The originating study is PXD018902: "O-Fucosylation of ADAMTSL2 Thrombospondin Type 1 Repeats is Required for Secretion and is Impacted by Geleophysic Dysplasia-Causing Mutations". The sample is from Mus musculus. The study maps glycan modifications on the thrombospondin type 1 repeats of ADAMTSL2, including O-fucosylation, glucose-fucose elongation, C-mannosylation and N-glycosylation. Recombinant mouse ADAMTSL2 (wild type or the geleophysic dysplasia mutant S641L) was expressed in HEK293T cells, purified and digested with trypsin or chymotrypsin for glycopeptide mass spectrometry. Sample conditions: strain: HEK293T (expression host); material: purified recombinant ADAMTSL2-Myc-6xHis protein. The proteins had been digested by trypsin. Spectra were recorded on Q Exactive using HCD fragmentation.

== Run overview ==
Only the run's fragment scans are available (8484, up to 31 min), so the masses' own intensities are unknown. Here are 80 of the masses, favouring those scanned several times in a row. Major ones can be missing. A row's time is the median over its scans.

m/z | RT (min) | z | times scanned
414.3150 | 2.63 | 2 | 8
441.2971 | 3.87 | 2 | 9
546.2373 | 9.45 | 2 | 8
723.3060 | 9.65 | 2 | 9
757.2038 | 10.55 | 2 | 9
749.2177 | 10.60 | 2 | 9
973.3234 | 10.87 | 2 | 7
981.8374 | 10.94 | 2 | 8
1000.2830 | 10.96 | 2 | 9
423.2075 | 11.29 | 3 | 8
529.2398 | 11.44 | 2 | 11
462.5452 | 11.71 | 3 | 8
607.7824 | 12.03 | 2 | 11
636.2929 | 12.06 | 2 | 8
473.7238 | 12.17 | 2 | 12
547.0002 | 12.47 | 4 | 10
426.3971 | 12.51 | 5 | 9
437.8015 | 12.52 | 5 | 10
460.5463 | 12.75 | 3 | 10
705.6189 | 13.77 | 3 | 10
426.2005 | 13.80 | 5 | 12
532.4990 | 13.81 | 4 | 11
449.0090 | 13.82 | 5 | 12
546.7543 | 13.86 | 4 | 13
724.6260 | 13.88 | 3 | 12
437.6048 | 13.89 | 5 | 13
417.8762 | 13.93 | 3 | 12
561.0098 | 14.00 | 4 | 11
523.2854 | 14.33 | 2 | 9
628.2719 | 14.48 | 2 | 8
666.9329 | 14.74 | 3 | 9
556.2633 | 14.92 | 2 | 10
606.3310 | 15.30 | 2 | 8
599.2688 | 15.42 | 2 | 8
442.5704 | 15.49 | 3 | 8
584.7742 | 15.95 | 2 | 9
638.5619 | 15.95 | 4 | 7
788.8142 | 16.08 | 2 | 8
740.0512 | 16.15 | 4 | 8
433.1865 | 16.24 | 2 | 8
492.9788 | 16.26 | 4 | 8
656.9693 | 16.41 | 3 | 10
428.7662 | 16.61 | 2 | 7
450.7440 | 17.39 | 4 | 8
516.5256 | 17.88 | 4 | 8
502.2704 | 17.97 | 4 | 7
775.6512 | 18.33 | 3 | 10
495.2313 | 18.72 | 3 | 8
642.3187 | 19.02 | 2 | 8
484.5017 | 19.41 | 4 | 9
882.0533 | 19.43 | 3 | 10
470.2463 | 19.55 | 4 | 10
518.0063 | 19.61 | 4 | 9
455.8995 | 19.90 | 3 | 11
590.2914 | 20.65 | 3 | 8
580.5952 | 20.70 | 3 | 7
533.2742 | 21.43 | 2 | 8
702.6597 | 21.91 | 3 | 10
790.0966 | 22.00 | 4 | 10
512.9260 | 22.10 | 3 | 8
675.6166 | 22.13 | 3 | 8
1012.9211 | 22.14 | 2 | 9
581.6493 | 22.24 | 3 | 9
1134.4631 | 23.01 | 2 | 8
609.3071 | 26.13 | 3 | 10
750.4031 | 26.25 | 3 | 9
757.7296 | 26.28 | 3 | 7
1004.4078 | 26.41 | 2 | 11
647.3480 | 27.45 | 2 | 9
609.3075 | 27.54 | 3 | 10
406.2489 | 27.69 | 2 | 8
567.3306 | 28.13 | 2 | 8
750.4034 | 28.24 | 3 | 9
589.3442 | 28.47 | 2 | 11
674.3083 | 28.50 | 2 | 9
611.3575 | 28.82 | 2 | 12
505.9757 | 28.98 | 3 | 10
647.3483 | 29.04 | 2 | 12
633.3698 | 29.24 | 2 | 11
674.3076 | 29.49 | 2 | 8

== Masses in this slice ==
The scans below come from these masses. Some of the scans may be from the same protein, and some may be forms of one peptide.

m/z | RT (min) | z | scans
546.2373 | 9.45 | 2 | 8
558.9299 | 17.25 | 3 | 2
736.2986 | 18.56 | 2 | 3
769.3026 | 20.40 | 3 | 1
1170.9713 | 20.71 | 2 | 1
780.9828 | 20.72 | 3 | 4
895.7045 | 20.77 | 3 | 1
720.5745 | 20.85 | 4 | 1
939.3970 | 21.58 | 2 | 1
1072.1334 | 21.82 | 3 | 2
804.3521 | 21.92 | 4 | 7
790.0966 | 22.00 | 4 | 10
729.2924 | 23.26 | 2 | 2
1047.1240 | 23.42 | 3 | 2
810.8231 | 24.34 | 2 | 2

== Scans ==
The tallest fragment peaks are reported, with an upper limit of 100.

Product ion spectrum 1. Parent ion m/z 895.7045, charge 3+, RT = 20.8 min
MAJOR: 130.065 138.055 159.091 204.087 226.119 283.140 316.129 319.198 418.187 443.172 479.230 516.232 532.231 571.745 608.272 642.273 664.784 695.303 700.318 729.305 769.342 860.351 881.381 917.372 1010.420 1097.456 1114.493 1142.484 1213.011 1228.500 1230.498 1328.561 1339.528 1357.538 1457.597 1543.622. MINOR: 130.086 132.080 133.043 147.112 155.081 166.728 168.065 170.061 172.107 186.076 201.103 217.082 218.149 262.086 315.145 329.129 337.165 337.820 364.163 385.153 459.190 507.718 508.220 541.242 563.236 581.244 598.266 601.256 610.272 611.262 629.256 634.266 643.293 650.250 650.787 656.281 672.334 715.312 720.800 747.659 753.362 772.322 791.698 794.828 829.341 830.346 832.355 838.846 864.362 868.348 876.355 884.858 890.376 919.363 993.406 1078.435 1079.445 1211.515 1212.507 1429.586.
Candidates: {"TC(+57.02)RNPAC(+57.02)GPQWEMSEWSEC(+57.02)TAK": 0.99}
Peak annotations:
130.086	y1-NH3
133.043	immonium C(cam)
147.112	y1
155.081	internal GP
159.091	immonium W
217.082	internal SE
218.149	y2
226.119	internal PQ
262.086	b2
283.140	internal NPA
315.145	b5^2
316.129	internal WE
319.198	y3
329.129	internal PAC(+57.02)
418.187	b3
443.172	internal NPAC(+57.02)
459.190	b8^2
479.230	y4
507.718	b9^2
508.220	b9^2+i
532.231	b4
541.242	internal PQWE
563.236	b10-NH3^2
571.745	b10^2
608.272	y5
611.262	internal PAC(+57.02)GPQ
664.784	b11^2
695.303	y6
700.318	b6
720.800	b12-NH3^2
729.305	b12^2
772.322	y12^2
794.828	b13^2
829.341	b14-H2O^2
832.355	a7
860.351	b7
864.362	y7-NH3
876.355	y14-NH3^2
881.381	y7
917.372	b8
993.406	y16^2
1010.420	y8
1079.445	y9-H2O
1097.456	y9
1114.493	a10
1142.484	b10
1212.507	y20^2
1213.011	y20^2+i
1228.500	y10
1328.561	b11
1339.528	y11-H2O
1357.538	y11
1457.597	b12
1543.622	y12

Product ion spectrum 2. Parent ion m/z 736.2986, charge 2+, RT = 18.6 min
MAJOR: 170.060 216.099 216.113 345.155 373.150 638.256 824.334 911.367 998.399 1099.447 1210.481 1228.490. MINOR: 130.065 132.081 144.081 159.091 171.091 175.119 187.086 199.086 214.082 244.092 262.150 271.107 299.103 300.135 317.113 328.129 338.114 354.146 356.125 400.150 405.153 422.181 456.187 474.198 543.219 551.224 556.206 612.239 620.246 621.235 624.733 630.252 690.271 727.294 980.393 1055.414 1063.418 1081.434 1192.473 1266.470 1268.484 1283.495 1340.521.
Candidates: {"(+57.02)-WETSSWSEC(+57.02)SR": 0.75, "WE(+57.02)TSSWSEC(+57.02)SR": 0.10, "something else": 0.15}
Peak annotations (first sequence):
159.091	immonium W
175.119	y1
216.113	a1
262.150	y2
345.155	a2
373.150	b2
405.153	y3-NH3
422.181	y3
456.187	y7^2
474.198	b3
543.219	b4-H2O
551.224	y4
620.246	y5-H2O
621.235	y5-NH3
630.252	b5-H2O
638.256	y5
727.294	precursor-H2O^2
824.334	y6
911.367	y7
980.393	y8-H2O
998.399	y8
1081.434	y9-H2O
1099.447	y9
1210.481	y10-H2O
1228.490	y10

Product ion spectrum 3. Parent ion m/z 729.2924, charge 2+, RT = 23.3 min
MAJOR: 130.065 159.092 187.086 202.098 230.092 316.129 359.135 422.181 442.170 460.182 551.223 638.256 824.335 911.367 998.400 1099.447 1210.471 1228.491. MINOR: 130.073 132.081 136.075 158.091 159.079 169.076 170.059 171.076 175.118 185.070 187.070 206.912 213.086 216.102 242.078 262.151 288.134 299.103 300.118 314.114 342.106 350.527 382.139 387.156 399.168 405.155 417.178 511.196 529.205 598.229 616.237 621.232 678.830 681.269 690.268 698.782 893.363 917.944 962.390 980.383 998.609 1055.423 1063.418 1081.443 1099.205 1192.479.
Candidates: {"(+43.01)-WETSSWSEC(+57.02)SR": 0.85, "something else": 0.15}
Peak annotations:
158.091	y1-NH3
159.092	immonium W
175.118	y1
202.098	a1
230.092	b1
262.151	y2
359.135	b2
405.155	y3-NH3
422.181	y3
442.170	b3-H2O
460.182	b3
529.205	b4-H2O
551.223	y4
616.237	b5-H2O
621.232	y5-NH3
638.256	y5
824.335	y6
893.363	y7-H2O
911.367	y7
980.383	y8-H2O
998.400	y8
1081.443	y9-H2O
1099.447	y9
1210.471	y10-H2O
1228.491	y10

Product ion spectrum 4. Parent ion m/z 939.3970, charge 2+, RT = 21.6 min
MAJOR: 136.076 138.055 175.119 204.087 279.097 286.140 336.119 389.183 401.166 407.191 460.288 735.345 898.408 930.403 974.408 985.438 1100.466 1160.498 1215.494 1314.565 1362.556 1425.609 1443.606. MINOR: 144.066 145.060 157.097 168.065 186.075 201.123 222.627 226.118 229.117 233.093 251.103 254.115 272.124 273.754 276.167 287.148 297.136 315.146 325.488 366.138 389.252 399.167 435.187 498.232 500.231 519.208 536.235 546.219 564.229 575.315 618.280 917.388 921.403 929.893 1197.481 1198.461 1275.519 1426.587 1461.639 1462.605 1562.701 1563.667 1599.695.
Candidates: {"YDGVEVDDSYC(+57.02)DALTR": 0.99}
Peak annotations:
136.076	immonium Y
157.097	internal GV
175.119	y1
201.123	internal VE-CO
229.117	internal VE
251.103	a2
272.124	internal DGV
276.167	y2
279.097	b2
286.140	internal GVE
336.119	b3
389.252	y3
401.166	internal DGVE
407.191	a4
435.187	b4
460.288	y4
536.235	a5
546.219	b5-H2O
564.229	b5
575.315	y5
735.345	y6
898.408	y7
985.438	y8
1100.466	y9
1197.481	y10-H2O
1198.461	y10-NH3
1215.494	y10
1314.565	y11
1426.587	y12-NH3
1443.606	y12
1599.695	y14

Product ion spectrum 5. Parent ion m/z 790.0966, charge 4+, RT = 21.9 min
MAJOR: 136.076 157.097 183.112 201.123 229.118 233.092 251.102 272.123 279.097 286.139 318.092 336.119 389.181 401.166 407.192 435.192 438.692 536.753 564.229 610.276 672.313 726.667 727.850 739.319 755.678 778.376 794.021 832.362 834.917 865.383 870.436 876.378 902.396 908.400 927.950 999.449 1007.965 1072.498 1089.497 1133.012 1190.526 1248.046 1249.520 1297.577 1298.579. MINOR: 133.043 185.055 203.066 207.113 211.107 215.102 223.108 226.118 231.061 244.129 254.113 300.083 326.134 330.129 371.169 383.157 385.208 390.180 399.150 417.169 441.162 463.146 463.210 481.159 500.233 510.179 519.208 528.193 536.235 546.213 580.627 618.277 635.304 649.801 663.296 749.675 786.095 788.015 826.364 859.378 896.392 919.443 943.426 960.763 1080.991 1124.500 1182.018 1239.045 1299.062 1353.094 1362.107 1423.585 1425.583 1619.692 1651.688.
Compared with scan 4, this peptide measures about 1279.58 Da heavier. Recurring here: that scan's b2, b3, b4 and b5.
Candidates: {"YDGVEVDDSYC(+57.02)DALTRPEPVHEFC(+57.02)AGR": 0.99}
Peak annotations:
133.043	immonium C(cam)
136.076	immonium Y
157.097	internal GV
185.055	internal DS-H2O
201.123	internal VE-CO
203.066	internal DS
211.107	internal VE-H2O
215.102	internal VD
229.118	internal VE
231.061	internal DD
251.102	a2
272.123	internal DGV
279.097	b2
286.139	internal GVE
300.083	internal DDS-H2O
318.092	internal DDS
330.129	internal VDD
336.119	b3
385.208	internal GVEV
401.166	internal DGVE
407.192	a4
435.192	b4
438.692	y7^2
463.210	y4
481.159	internal DDSY
536.235	a5
536.753	y9^2
564.229	b5
580.627	y15^3
610.276	y5
635.304	a6
649.801	y11^2
663.296	b6
672.313	y17^3
726.667	y18^3
727.850	y12^2
739.319	y6
755.678	y19^3
778.376	y13^2
794.021	y20^3
832.362	y21^3
834.917	y14^2
865.383	y22^3
870.436	y15^2
876.378	y7
908.400	y23^3
919.443	y16-NH3^2
927.950	y16^2
999.449	y17-NH3^2
1007.965	y17^2
1072.498	y9
1080.991	y18-NH3^2
1089.497	y18^2
1124.500	y19-NH3^2
1133.012	y19^2
1182.018	y20-NH3^2
1190.526	y20^2
1239.045	y21-H2O^2
1248.046	y21^2
1297.577	y22^2
1353.094	y23-H2O^2
1362.107	y23^2

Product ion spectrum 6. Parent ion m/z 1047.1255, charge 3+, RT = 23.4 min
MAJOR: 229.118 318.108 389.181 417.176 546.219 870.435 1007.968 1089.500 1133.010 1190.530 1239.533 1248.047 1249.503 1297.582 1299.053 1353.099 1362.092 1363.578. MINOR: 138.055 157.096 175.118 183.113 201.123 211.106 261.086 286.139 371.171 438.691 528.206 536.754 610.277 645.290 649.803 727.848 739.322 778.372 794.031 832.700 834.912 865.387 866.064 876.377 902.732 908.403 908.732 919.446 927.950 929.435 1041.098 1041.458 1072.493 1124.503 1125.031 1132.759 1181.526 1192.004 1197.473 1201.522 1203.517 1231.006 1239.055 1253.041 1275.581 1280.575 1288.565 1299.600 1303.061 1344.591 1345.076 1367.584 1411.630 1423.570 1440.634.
Relative to scan 5, the neutral mass is about 18.00 Da lighter. Shared peaks include scan 5's y16^2, y17^2, y18^2, y19^2, y20^2, y21^2, y22^2 and y23^2. Moved by the same mass: scan 5's b3 to 318.108, b5 to 546.219, b6 to 645.290.
Candidates: {"YD(-18.01)GVEVDDSYC(+57.02)DALTRPEPVHEFC(+57.02)AGR": 0.85, "something else": 0.15}
Peak annotations:
157.096	internal GV
175.118	y1
201.123	internal VE-CO
211.106	internal VE-H2O
229.118	internal VE
261.086	b2
286.139	internal GVE
318.108	b3
389.181	a4
417.176	b4
438.691	y7^2
528.206	b5-H2O
536.754	y9^2
546.219	b5
610.277	y5
645.290	b6
649.803	y11^2
727.848	y12^2
739.322	y6
778.372	y13^2
834.912	y14^2
870.435	y15^2
876.377	y7
919.446	y16-NH3^2
927.950	y16^2
1007.968	y17^2
1041.098	precursor-H2O^3
1041.458	precursor-NH3^3
1072.493	y9
1089.500	y18^2
1124.503	y19-NH3^2
1133.010	y19^2
1181.526	y20-H2O^2
1190.530	y20^2
1192.004	b21-H2O^2
1201.522	y10
1239.055	y21-H2O^2
1239.533	y21-NH3^2
1248.047	y21^2
1280.575	y11-H2O
1288.565	y22-H2O^2
1297.582	y22^2
1353.099	y23-H2O^2
1362.092	y23^2
1411.630	y24^2

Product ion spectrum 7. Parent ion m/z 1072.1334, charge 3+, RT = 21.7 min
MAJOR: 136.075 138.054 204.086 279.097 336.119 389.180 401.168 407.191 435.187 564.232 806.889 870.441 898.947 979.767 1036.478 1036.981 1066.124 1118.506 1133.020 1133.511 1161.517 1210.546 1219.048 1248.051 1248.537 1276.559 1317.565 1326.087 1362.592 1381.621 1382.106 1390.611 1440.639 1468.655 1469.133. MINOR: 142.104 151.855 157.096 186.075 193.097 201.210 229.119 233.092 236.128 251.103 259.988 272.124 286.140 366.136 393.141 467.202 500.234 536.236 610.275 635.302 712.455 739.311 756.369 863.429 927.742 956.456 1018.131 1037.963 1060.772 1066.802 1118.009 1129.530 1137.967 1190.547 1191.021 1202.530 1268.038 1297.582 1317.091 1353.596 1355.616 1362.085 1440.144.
Compared with scan 5, the neutral mass is about 57.02 Da heavier. Shared peaks include scan 5's b2, b3, b4, b5, y5 and y6. Shifted by that mass, divided by the ion's charge: scan 5's y7^2 to 467.202, y9 to 1129.530, y12^2 to 756.369, y13^2 to 806.889, y14^2 to 863.429.
Candidates: {"YDGVEVDDSYC(+57.02)DALTRPEPVH(+57.02)EFC(+57.02)AGR": 0.85, "something else": 0.15}
Peak annotations:
136.075	immonium Y
157.096	internal GV
229.119	internal VE
251.103	a2
272.124	internal DGV
279.097	b2
286.140	internal GVE
336.119	b3
401.168	internal DGVE
407.191	a4
435.187	b4
467.202	y7^2
536.236	a5
564.232	b5
610.275	y5
739.311	y6
756.369	y12^2
806.889	y13^2
863.429	y14^2
898.947	y15^2
956.456	y16^2
1036.478	y17^2
1036.981	y17^2+i
1066.124	precursor-H2O^3
1118.009	y18^2
1129.530	y9
1161.517	y19^2
1219.048	y20^2
1268.038	y21-NH3^2
1276.559	y21^2
1317.091	y22-H2O^2
1317.565	y22-NH3^2
1326.087	y22^2
1355.616	y11
1381.621	y23-H2O^2
1382.106	y23-NH3^2
1390.611	y23^2
1440.144	y24^2
1440.639	y24^2+i
1468.655	y25^2

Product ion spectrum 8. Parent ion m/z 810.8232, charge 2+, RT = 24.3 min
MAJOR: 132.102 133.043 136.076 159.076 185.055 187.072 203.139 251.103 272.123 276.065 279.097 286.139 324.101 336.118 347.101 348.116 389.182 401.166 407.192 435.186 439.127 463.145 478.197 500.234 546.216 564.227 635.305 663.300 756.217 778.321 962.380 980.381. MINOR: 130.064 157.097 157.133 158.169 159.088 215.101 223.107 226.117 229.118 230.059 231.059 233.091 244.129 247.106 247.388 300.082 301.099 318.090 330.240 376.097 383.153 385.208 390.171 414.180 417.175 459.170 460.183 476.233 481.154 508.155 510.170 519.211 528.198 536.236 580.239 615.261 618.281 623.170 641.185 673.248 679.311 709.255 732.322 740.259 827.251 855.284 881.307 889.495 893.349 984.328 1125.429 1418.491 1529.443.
Against scan 4, the neutral mass is about 257.15 Da lighter. The peaks in common include that scan's b2, b3, b4 and b5. Shifted by that mass: that scan's y3 to 132.102 (y1 here), y4 to 203.139 (y2 here), y6 to 478.197 (y4 here).
Candidates: {"YDGVEVDDSYC(+57.02)DAL": 0.99}
Peak annotations:
132.102	y1
133.043	immonium C(cam)
136.076	immonium Y
157.097	internal GV
159.076	internal DA-CO
187.072	internal DA
203.139	y2
215.101	internal VD
229.118	internal VE
231.059	internal DD
251.103	a2
272.123	internal DGV
276.065	internal C(+57.02)D
279.097	b2
286.139	internal GVE
300.082	internal DDS-H2O
318.090	internal DDS
324.101	internal YC(+57.02)
336.118	b3
347.101	internal C(+57.02)DA
385.208	internal GVEV
401.166	internal DGVE
407.192	a4
417.175	b4-H2O
435.186	b4
439.127	internal YC(+57.02)D
459.170	internal EVDD
460.183	y4-H2O
478.197	y4
481.154	internal DDSY
536.236	a5
546.216	b5-H2O
564.227	b5
635.305	a6
663.300	b6
778.321	b7
893.349	b8
962.380	b9-H2O
980.381	b9
1125.429	b10-H2O
1418.491	b12

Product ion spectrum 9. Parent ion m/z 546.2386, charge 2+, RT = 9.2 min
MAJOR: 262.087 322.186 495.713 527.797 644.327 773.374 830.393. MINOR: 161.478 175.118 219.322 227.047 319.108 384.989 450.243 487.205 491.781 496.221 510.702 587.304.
Candidates: {"TC(+57.02)GEGHQFR": 0.99}
Peak annotations:
175.118	y1
262.087	b2
319.108	b3
322.186	y2
450.243	y3
487.205	y8-NH3^2
495.713	y8^2
587.304	y4
644.327	y5
773.374	y6
830.393	y7

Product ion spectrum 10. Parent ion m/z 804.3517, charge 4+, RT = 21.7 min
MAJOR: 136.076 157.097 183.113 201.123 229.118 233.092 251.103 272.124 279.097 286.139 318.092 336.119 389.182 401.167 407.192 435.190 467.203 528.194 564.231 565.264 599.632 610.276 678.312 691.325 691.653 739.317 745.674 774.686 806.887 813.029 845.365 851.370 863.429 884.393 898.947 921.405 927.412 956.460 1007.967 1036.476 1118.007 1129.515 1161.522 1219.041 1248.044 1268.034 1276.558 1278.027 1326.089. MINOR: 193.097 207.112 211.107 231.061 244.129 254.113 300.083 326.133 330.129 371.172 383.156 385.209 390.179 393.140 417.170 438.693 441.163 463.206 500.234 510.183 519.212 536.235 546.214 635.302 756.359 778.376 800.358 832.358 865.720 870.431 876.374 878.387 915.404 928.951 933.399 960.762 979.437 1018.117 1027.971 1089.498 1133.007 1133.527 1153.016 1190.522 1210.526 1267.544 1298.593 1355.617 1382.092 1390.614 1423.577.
The same neutral mass as scan 7, at another charge and at about the same time. The peaks in common include that scan's y16^2, y17^2, y18^2, y19^2, y20^2, y21^2, y22^2 and y23^2.
Candidates: {"YDGVEVDDSYC(+57.02)DALTRPEPVH(+57.02)EFC(+57.02)AGR": 0.75, "something else": 0.25}
Peak annotations:
136.076	immonium Y
157.097	internal GV
201.123	internal VE-CO
211.107	internal VE-H2O
229.118	internal VE
231.061	internal DD
251.103	a2
272.124	internal DGV
279.097	b2
286.139	internal GVE
300.083	internal DDS-H2O
318.092	internal DDS
330.129	internal VDD
336.119	b3
385.209	internal GVEV
401.167	internal DGVE
407.192	a4
435.190	b4
463.206	y4
467.203	y7^2
536.235	a5
546.214	b5-H2O
564.231	b5
565.264	y9^2
599.632	y15^3
610.276	y5
678.312	y11^2
691.325	y17^3
691.653	y17^3+i
739.317	y6
745.674	y18^3
756.359	y12^2
774.686	y19^3
806.887	y13^2
813.029	y20^3
851.370	y21^3
863.429	y14^2
884.393	y22^3
898.947	y15^2
927.412	y23^3
933.399	y7
956.460	y16^2
979.437	y25^3
1027.971	y17-NH3^2
1036.476	y17^2
1118.007	y18^2
1129.515	y9
1153.016	y19-NH3^2
1161.522	y19^2
1210.526	y20-NH3^2
1219.041	y20^2
1267.544	y21-H2O^2
1268.034	y21-NH3^2
1276.558	y21^2
1326.089	y22^2
1355.617	y11
1382.092	y23-NH3^2
1390.614	y23^2

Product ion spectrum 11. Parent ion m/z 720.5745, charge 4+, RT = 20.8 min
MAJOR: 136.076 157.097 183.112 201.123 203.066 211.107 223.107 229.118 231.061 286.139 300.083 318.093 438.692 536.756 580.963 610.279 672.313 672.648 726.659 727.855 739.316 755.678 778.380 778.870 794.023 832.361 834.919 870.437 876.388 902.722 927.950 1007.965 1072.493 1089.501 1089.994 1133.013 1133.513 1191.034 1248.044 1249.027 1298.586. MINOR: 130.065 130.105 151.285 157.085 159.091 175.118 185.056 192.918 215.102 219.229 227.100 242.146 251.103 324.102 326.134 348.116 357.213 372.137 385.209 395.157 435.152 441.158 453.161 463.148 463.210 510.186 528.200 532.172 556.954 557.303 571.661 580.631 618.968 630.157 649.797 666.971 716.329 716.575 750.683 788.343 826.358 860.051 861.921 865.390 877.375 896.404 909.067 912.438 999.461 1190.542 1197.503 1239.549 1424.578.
Compared with scan 5, the neutral mass is about 278.09 Da lighter. Recurring here: that scan's y18^3, y19^2, y19^3, y20^2, y20^3, y21^2, y21^3 and y22^3. Shifted by that mass: that scan's b5 to 286.139 (b3 here), b6 to 385.209 (b4 here).
Candidates: {"GVEVDDSYC(+57.02)DALTRPEPVHEFC(+57.02)AGR": 0.99}
Peak annotations:
136.076	immonium Y
157.097	b2
175.118	y1
185.056	internal DS-H2O
201.123	internal VE-CO
203.066	internal DS
211.107	internal VE-H2O
215.102	internal VD
223.107	internal SY-CO
229.118	internal VE
231.061	internal DD
251.103	internal SY
286.139	b3
300.083	internal DDS-H2O
318.093	internal DDS
324.102	internal YC(+57.02)
357.213	a4
385.209	b4
438.692	y7^2
463.210	y4
536.756	y9^2
556.954	y14^3
580.631	y15^3
610.279	y5
618.968	y16^3
649.797	y11^2
672.313	y17^3
672.648	y17^3+i
716.329	precursor-NH3^4
716.575	precursor-NH3^4+i
726.659	y18^3
727.855	y12^2
739.316	y6
755.678	y19^3
778.380	y13^2
794.023	y20^3
832.361	y21^3
834.919	y14^2
861.921	y15-NH3^2
865.390	y22^3
870.437	y15^2
876.388	y7
927.950	y16^2
999.461	y17-NH3^2
1007.965	y17^2
1072.493	y9
1089.501	y18^2
1089.994	y18^2+i
1133.013	y19^2
1133.513	y19^2+i
1190.542	y20^2
1191.034	y20^2+i
1239.549	y21-NH3^2
1248.044	y21^2
1298.586	y11

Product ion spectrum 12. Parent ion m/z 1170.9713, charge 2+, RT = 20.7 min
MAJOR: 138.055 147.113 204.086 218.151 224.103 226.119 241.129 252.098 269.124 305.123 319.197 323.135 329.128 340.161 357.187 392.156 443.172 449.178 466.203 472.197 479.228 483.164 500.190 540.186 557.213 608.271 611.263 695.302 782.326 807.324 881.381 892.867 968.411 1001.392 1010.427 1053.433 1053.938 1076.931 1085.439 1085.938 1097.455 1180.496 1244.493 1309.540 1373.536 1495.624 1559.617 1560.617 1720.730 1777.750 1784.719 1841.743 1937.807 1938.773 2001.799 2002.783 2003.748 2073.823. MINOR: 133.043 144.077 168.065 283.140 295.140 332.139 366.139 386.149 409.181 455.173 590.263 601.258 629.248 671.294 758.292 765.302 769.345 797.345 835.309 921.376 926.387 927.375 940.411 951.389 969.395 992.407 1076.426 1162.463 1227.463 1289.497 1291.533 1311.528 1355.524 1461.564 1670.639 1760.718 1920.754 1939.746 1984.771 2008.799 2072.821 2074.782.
Candidates: {"(+57.02)-NPAC(+57.02)GPQWEM(+15.99)SEWSEC(+57.02)TAK": 0.25, "something else": 0.75}
Peak annotations:
133.043	immonium C(cam)
144.077	a1
147.113	y1
218.151	y2
226.119	internal PQ
241.129	a2
252.098	b2-NH3
269.124	b2
283.140	internal GPQ
319.197	y3
323.135	b3-NH3
329.128	internal PAC(+57.02)
340.161	b3
386.149	internal PAC(+57.02)G
443.172	internal C(+57.02)GPQ
472.197	a4
479.228	y4
483.164	b4-NH3
500.190	b4
540.186	b5-NH3
557.213	b5
590.263	y5-H2O
608.271	y5
611.263	internal PAC(+57.02)GPQ
695.302	y6
765.302	b7-NH3
782.326	b7
881.381	y7
892.867	y14^2
921.376	y15^2
940.411	a8
968.411	b8
969.395	y16-CH4SO^2
992.407	y8-H2O
1001.392	y16^2
1010.427	y8
1053.433	y18-CH4SO^2
1053.938	y18-CH4SO^2+i
1076.426	y18-H2O^2
1076.931	y18-NH3^2
1085.439	y18^2
1085.938	y18^2+i
1097.455	b9
1162.463	precursor-NH3^2
1180.496	y10-CH4SO
1227.463	b10-NH3
1244.493	b10
1309.540	y11-CH4SO
1355.524	y11-H2O
1373.536	y11
1495.624	y12-CH4SO
1559.617	y12
1560.617	y12+i
1670.639	y13-NH3
1720.730	y14-CH4SO
1777.750	y15-CH4SO
1784.719	y14
1841.743	y15
2072.821	y17
2073.823	y17+i

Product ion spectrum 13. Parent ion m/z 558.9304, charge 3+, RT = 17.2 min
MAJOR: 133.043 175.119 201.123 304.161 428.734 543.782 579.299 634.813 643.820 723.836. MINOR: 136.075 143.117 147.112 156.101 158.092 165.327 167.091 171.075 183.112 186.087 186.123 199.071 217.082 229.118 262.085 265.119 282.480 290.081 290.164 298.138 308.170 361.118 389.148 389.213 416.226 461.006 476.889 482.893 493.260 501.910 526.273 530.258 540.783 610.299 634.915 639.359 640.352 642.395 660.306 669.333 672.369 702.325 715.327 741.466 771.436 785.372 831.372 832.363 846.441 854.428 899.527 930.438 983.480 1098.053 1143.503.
Candidates: {"DLC(+57.02)EATEAVRPEER": 0.99}
Peak annotations:
133.043	immonium C(cam)
158.092	y1-NH3
175.119	y1
201.123	a2
229.118	b2
262.085	internal C(+57.02)E-CO
290.081	internal C(+57.02)E
304.161	y2
361.118	internal C(+57.02)EA
389.148	b3
428.734	y7^2
482.893	y12^3
493.260	y8^2
530.258	y4
543.782	y9^2
579.299	y10^2
634.813	y11-H2O^2
643.820	y11^2
669.333	y5-NH3
715.327	y12-NH3^2
723.836	y12^2

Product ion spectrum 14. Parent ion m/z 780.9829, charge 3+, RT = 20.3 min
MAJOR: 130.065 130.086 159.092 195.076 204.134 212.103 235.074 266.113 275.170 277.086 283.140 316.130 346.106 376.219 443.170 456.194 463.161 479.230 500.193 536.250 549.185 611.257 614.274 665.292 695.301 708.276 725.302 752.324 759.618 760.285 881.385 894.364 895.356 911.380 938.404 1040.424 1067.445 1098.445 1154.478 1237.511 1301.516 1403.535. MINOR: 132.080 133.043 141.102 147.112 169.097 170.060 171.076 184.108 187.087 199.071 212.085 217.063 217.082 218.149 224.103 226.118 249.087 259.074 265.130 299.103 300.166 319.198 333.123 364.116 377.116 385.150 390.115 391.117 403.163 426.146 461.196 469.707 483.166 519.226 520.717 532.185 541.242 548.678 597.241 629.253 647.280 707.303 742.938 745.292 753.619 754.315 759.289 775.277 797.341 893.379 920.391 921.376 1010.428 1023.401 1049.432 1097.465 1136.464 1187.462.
Candidates: {"NPAC(+57.02)GPQWEM(+15.99)SEWSEC(+57.02)TAK(+57.02)": 0.65, "something else": 0.35}
Peak annotations:
133.043	immonium C(cam)
141.102	internal PA-CO
159.092	immonium W
169.097	internal PA
184.108	a2
195.076	b2-NH3
199.071	internal SE-H2O
204.134	y1
212.103	b2
217.063	internal M(+15.99)S-H2O
217.082	internal SE
226.118	internal PQ
235.074	internal M(+15.99)S
259.074	internal EM(+15.99)-H2O
265.130	b3-H2O
266.113	b3-NH3
275.170	y2
277.086	internal EM(+15.99)
283.140	b3
316.130	internal WE
333.123	internal C(+57.02)TA
346.106	internal EM(+15.99)S-H2O
364.116	internal EM(+15.99)S
376.219	y3
377.116	internal SEC(+57.02)
385.150	internal SEW-H2O
403.163	internal SEW
426.146	b4-NH3
443.170	b4
461.196	y7-NH3^2
463.161	internal WEM(+15.99)
469.707	y7^2
483.166	b5-NH3
500.193	b5
519.226	y4-NH3
536.250	y4
541.242	internal PQWE
597.241	b6
611.257	internal PAC(+57.02)GPQ
647.280	y5-H2O
665.292	y5
708.276	b7-NH3
725.302	b7
752.324	y6
893.379	b8-H2O
894.364	b8-NH3
911.380	b8
920.391	y7-H2O
921.376	y14^2
938.404	y7
1023.401	b9-NH3
1040.424	b9
1049.432	y8-H2O
1067.445	y8
1136.464	y9-H2O
1154.478	y9
1187.462	b10
1237.511	y10-CH4SO
1301.516	y10
1403.535	b12

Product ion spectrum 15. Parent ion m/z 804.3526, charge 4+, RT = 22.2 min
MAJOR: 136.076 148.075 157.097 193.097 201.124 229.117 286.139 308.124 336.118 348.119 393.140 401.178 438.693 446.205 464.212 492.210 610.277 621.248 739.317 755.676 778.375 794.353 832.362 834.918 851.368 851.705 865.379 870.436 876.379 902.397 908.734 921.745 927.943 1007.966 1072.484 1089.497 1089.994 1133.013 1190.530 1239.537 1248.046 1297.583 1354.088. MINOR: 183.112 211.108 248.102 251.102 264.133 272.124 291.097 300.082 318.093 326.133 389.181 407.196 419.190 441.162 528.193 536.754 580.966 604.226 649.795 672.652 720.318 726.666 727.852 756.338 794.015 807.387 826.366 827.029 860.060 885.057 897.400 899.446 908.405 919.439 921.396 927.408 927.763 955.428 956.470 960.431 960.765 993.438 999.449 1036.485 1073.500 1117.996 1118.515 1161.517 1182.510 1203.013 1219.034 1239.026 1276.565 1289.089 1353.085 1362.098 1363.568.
Relative to scan 5, the neutral mass is about 57.02 Da heavier. The peaks in common include scan 5's y20^2, y20^3, y21^2, y21^3, y22^2, y22^3, y23^2 and y23^3. Shifted by that mass: that scan's b2 to 336.118, b3 to 393.140, b4 to 492.210, b5 to 621.248, b6 to 720.318.
Candidates: {"(+57.02)-YDGVEVDDSYC(+57.02)DALTRPEPVHEFC(+57.02)AGR": 0.60, "YD(+57.02)GVEVDDSYC(+57.02)DALTRPEPVHEFC(+57.02)AGR": 0.10, "something else": 0.30}
Peak annotations (first sequence):
136.076	immonium Y
157.097	internal GV
193.097	a1
201.124	internal VE-CO
211.108	internal VE-H2O
229.117	internal VE
251.102	internal SY
272.124	internal DGV
286.139	internal GVE
300.082	internal DDS-H2O
308.124	a2
318.093	internal DDS
336.118	b2
393.140	b3
438.693	y7^2
464.212	a4
492.210	b4
536.754	y9^2
610.277	y5
621.248	b5
649.795	y11^2
720.318	b6
726.666	y18^3
727.852	y12^2
739.317	y6
755.676	y19^3
778.375	y13^2
794.015	y20^3
832.362	y21^3
834.918	y14^2
865.379	y22^3
870.436	y15^2
876.379	y7
908.405	y23^3
908.734	y23^3+i
919.439	y16-NH3^2
927.943	y16^2
960.431	y25^3
960.765	y25^3+i
999.449	y17-NH3^2
1007.966	y17^2
1072.484	y9
1089.497	y18^2
1089.994	y18^2+i
1133.013	y19^2
1190.530	y20^2
1239.026	y21-H2O^2
1239.537	y21-NH3^2
1248.046	y21^2
1297.583	y22^2
1353.085	y23-H2O^2
1362.098	y23^2

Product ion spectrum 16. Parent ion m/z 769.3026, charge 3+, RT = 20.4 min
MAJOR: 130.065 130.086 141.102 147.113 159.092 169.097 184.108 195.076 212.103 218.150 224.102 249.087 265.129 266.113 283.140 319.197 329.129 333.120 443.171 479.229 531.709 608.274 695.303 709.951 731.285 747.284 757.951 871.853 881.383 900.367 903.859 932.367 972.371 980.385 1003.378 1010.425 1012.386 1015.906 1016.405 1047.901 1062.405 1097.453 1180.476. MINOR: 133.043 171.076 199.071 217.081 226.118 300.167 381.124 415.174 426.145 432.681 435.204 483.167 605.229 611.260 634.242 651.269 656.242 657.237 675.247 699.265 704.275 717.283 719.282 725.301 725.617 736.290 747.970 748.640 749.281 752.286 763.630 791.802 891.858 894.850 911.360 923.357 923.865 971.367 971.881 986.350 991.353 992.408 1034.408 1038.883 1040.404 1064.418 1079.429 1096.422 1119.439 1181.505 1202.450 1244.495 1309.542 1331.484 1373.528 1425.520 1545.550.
Compared with scan 1, this peptide measures about 379.21 Da lighter. Recurring here: scan 1's y2, y3, y4, y5, y6, y7, y8 and y9.
Candidates: {"NPAC(+57.02)GPQWEM(+15.99)SEWSEC(+57.02)TAK and a sodium ion in place of a proton (+21.982 Da), position not fixed by the fragments": 0.90}
Peak annotations:
130.086	y1-NH3
133.043	immonium C(cam)
141.102	internal PA-CO
147.113	y1
159.092	immonium W
169.097	internal PA
184.108	a2
195.076	b2-NH3
199.071	internal SE-H2O
212.103	b2
217.081	internal SE
218.150	y2
226.118	internal PQ
265.129	b3-H2O
266.113	b3-NH3
283.140	b3
319.197	y3
329.129	internal PAC(+57.02)
333.120	internal C(+57.02)TA
415.174	a4
426.145	b4-NH3
432.681	y7-NH3^2
443.171	b4
479.229	y4
483.167	b5-NH3
608.274	y5
611.260	internal PAC(+57.02)GPQ
695.303	y6
725.301	b7
731.285	y18^3
747.970	precursor-CH4SO^3
763.630	precursor-NH3^3
871.853	y14-CH4SO^2
881.383	y7
894.850	y14-H2O^2
900.367	y15-CH4SO^2
903.859	y14^2
923.357	y15-H2O^2
923.865	y15-H2O^2+i
932.367	y15^2
980.385	y16-CH4SO^2
992.408	y8-H2O
1003.378	y16-H2O^2
1010.425	y8
1012.386	y16^2
1015.906	y17-CH4SO^2
1016.405	y17-CH4SO^2+i
1034.408	a9
1047.901	y17^2
1062.405	b9
1096.422	y18^2
1097.453	y9
1244.495	y10
1425.520	b12

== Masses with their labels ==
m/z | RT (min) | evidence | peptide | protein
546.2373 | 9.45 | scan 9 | TC(+57.02)GEGHQFR | Adamtsl2
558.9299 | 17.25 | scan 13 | DLC(+57.02)EATEAVRPEER | Adamtsl2
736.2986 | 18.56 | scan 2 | (+57.02)-WETSSWSEC(+57.02)SR (site uncertain) | Adamtsl2
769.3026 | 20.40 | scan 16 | NPAC(+57.02)GPQWEM(+15.99)SEWSEC(+57.02)TAK with a sodium ion in place of a proton (+21.982 Da); the site is not settled | Adamtsl2
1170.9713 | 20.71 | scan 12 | (+57.02)-NPAC(+57.02)GPQWEM(+15.99)SEWSEC(+57.02)TAK (only a guess) | Adamtsl2, if the peptide is right
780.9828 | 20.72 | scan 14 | NPAC(+57.02)GPQWEM(+15.99)SEWSEC(+57.02)TAK(+57.02) (uncertain) | Adamtsl2, if the peptide is right
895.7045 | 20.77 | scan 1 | TC(+57.02)RNPAC(+57.02)GPQWEMSEWSEC(+57.02)TAK | Adamtsl2
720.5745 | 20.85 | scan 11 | GVEVDDSYC(+57.02)DALTRPEPVHEFC(+57.02)AGR | Adamtsl2
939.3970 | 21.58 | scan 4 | YDGVEVDDSYC(+57.02)DALTR | Adamtsl2
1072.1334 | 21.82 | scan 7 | YDGVEVDDSYC(+57.02)DALTRPEPVH(+57.02)EFC(+57.02)AGR | Adamtsl2
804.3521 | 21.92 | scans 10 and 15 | YDGVEVDDSYC(+57.02)DALTRPEPVH(+57.02)EFC(+57.02)AGR (uncertain) | Adamtsl2, if the peptide is right
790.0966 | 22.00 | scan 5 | YDGVEVDDSYC(+57.02)DALTRPEPVHEFC(+57.02)AGR | Adamtsl2
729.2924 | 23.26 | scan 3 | (+43.01)-WETSSWSEC(+57.02)SR | Adamtsl2
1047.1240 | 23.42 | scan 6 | YD(-18.01)GVEVDDSYC(+57.02)DALTRPEPVHEFC(+57.02)AGR | Adamtsl2
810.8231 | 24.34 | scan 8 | YDGVEVDDSYC(+57.02)DAL | Adamtsl2

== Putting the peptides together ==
- Scans 1, 2, 3, 4, 5, 6, 7, 8, 9, 11, 13 and 16: 9 peptides of ADAMTS-like protein 2 (Adamtsl2, Q7TSK7). These scans cover residues 600-626, 632-651, 670-683 and 685-706 of its 957 residues. Scans 10, 12, 14 and 15 may belong here too.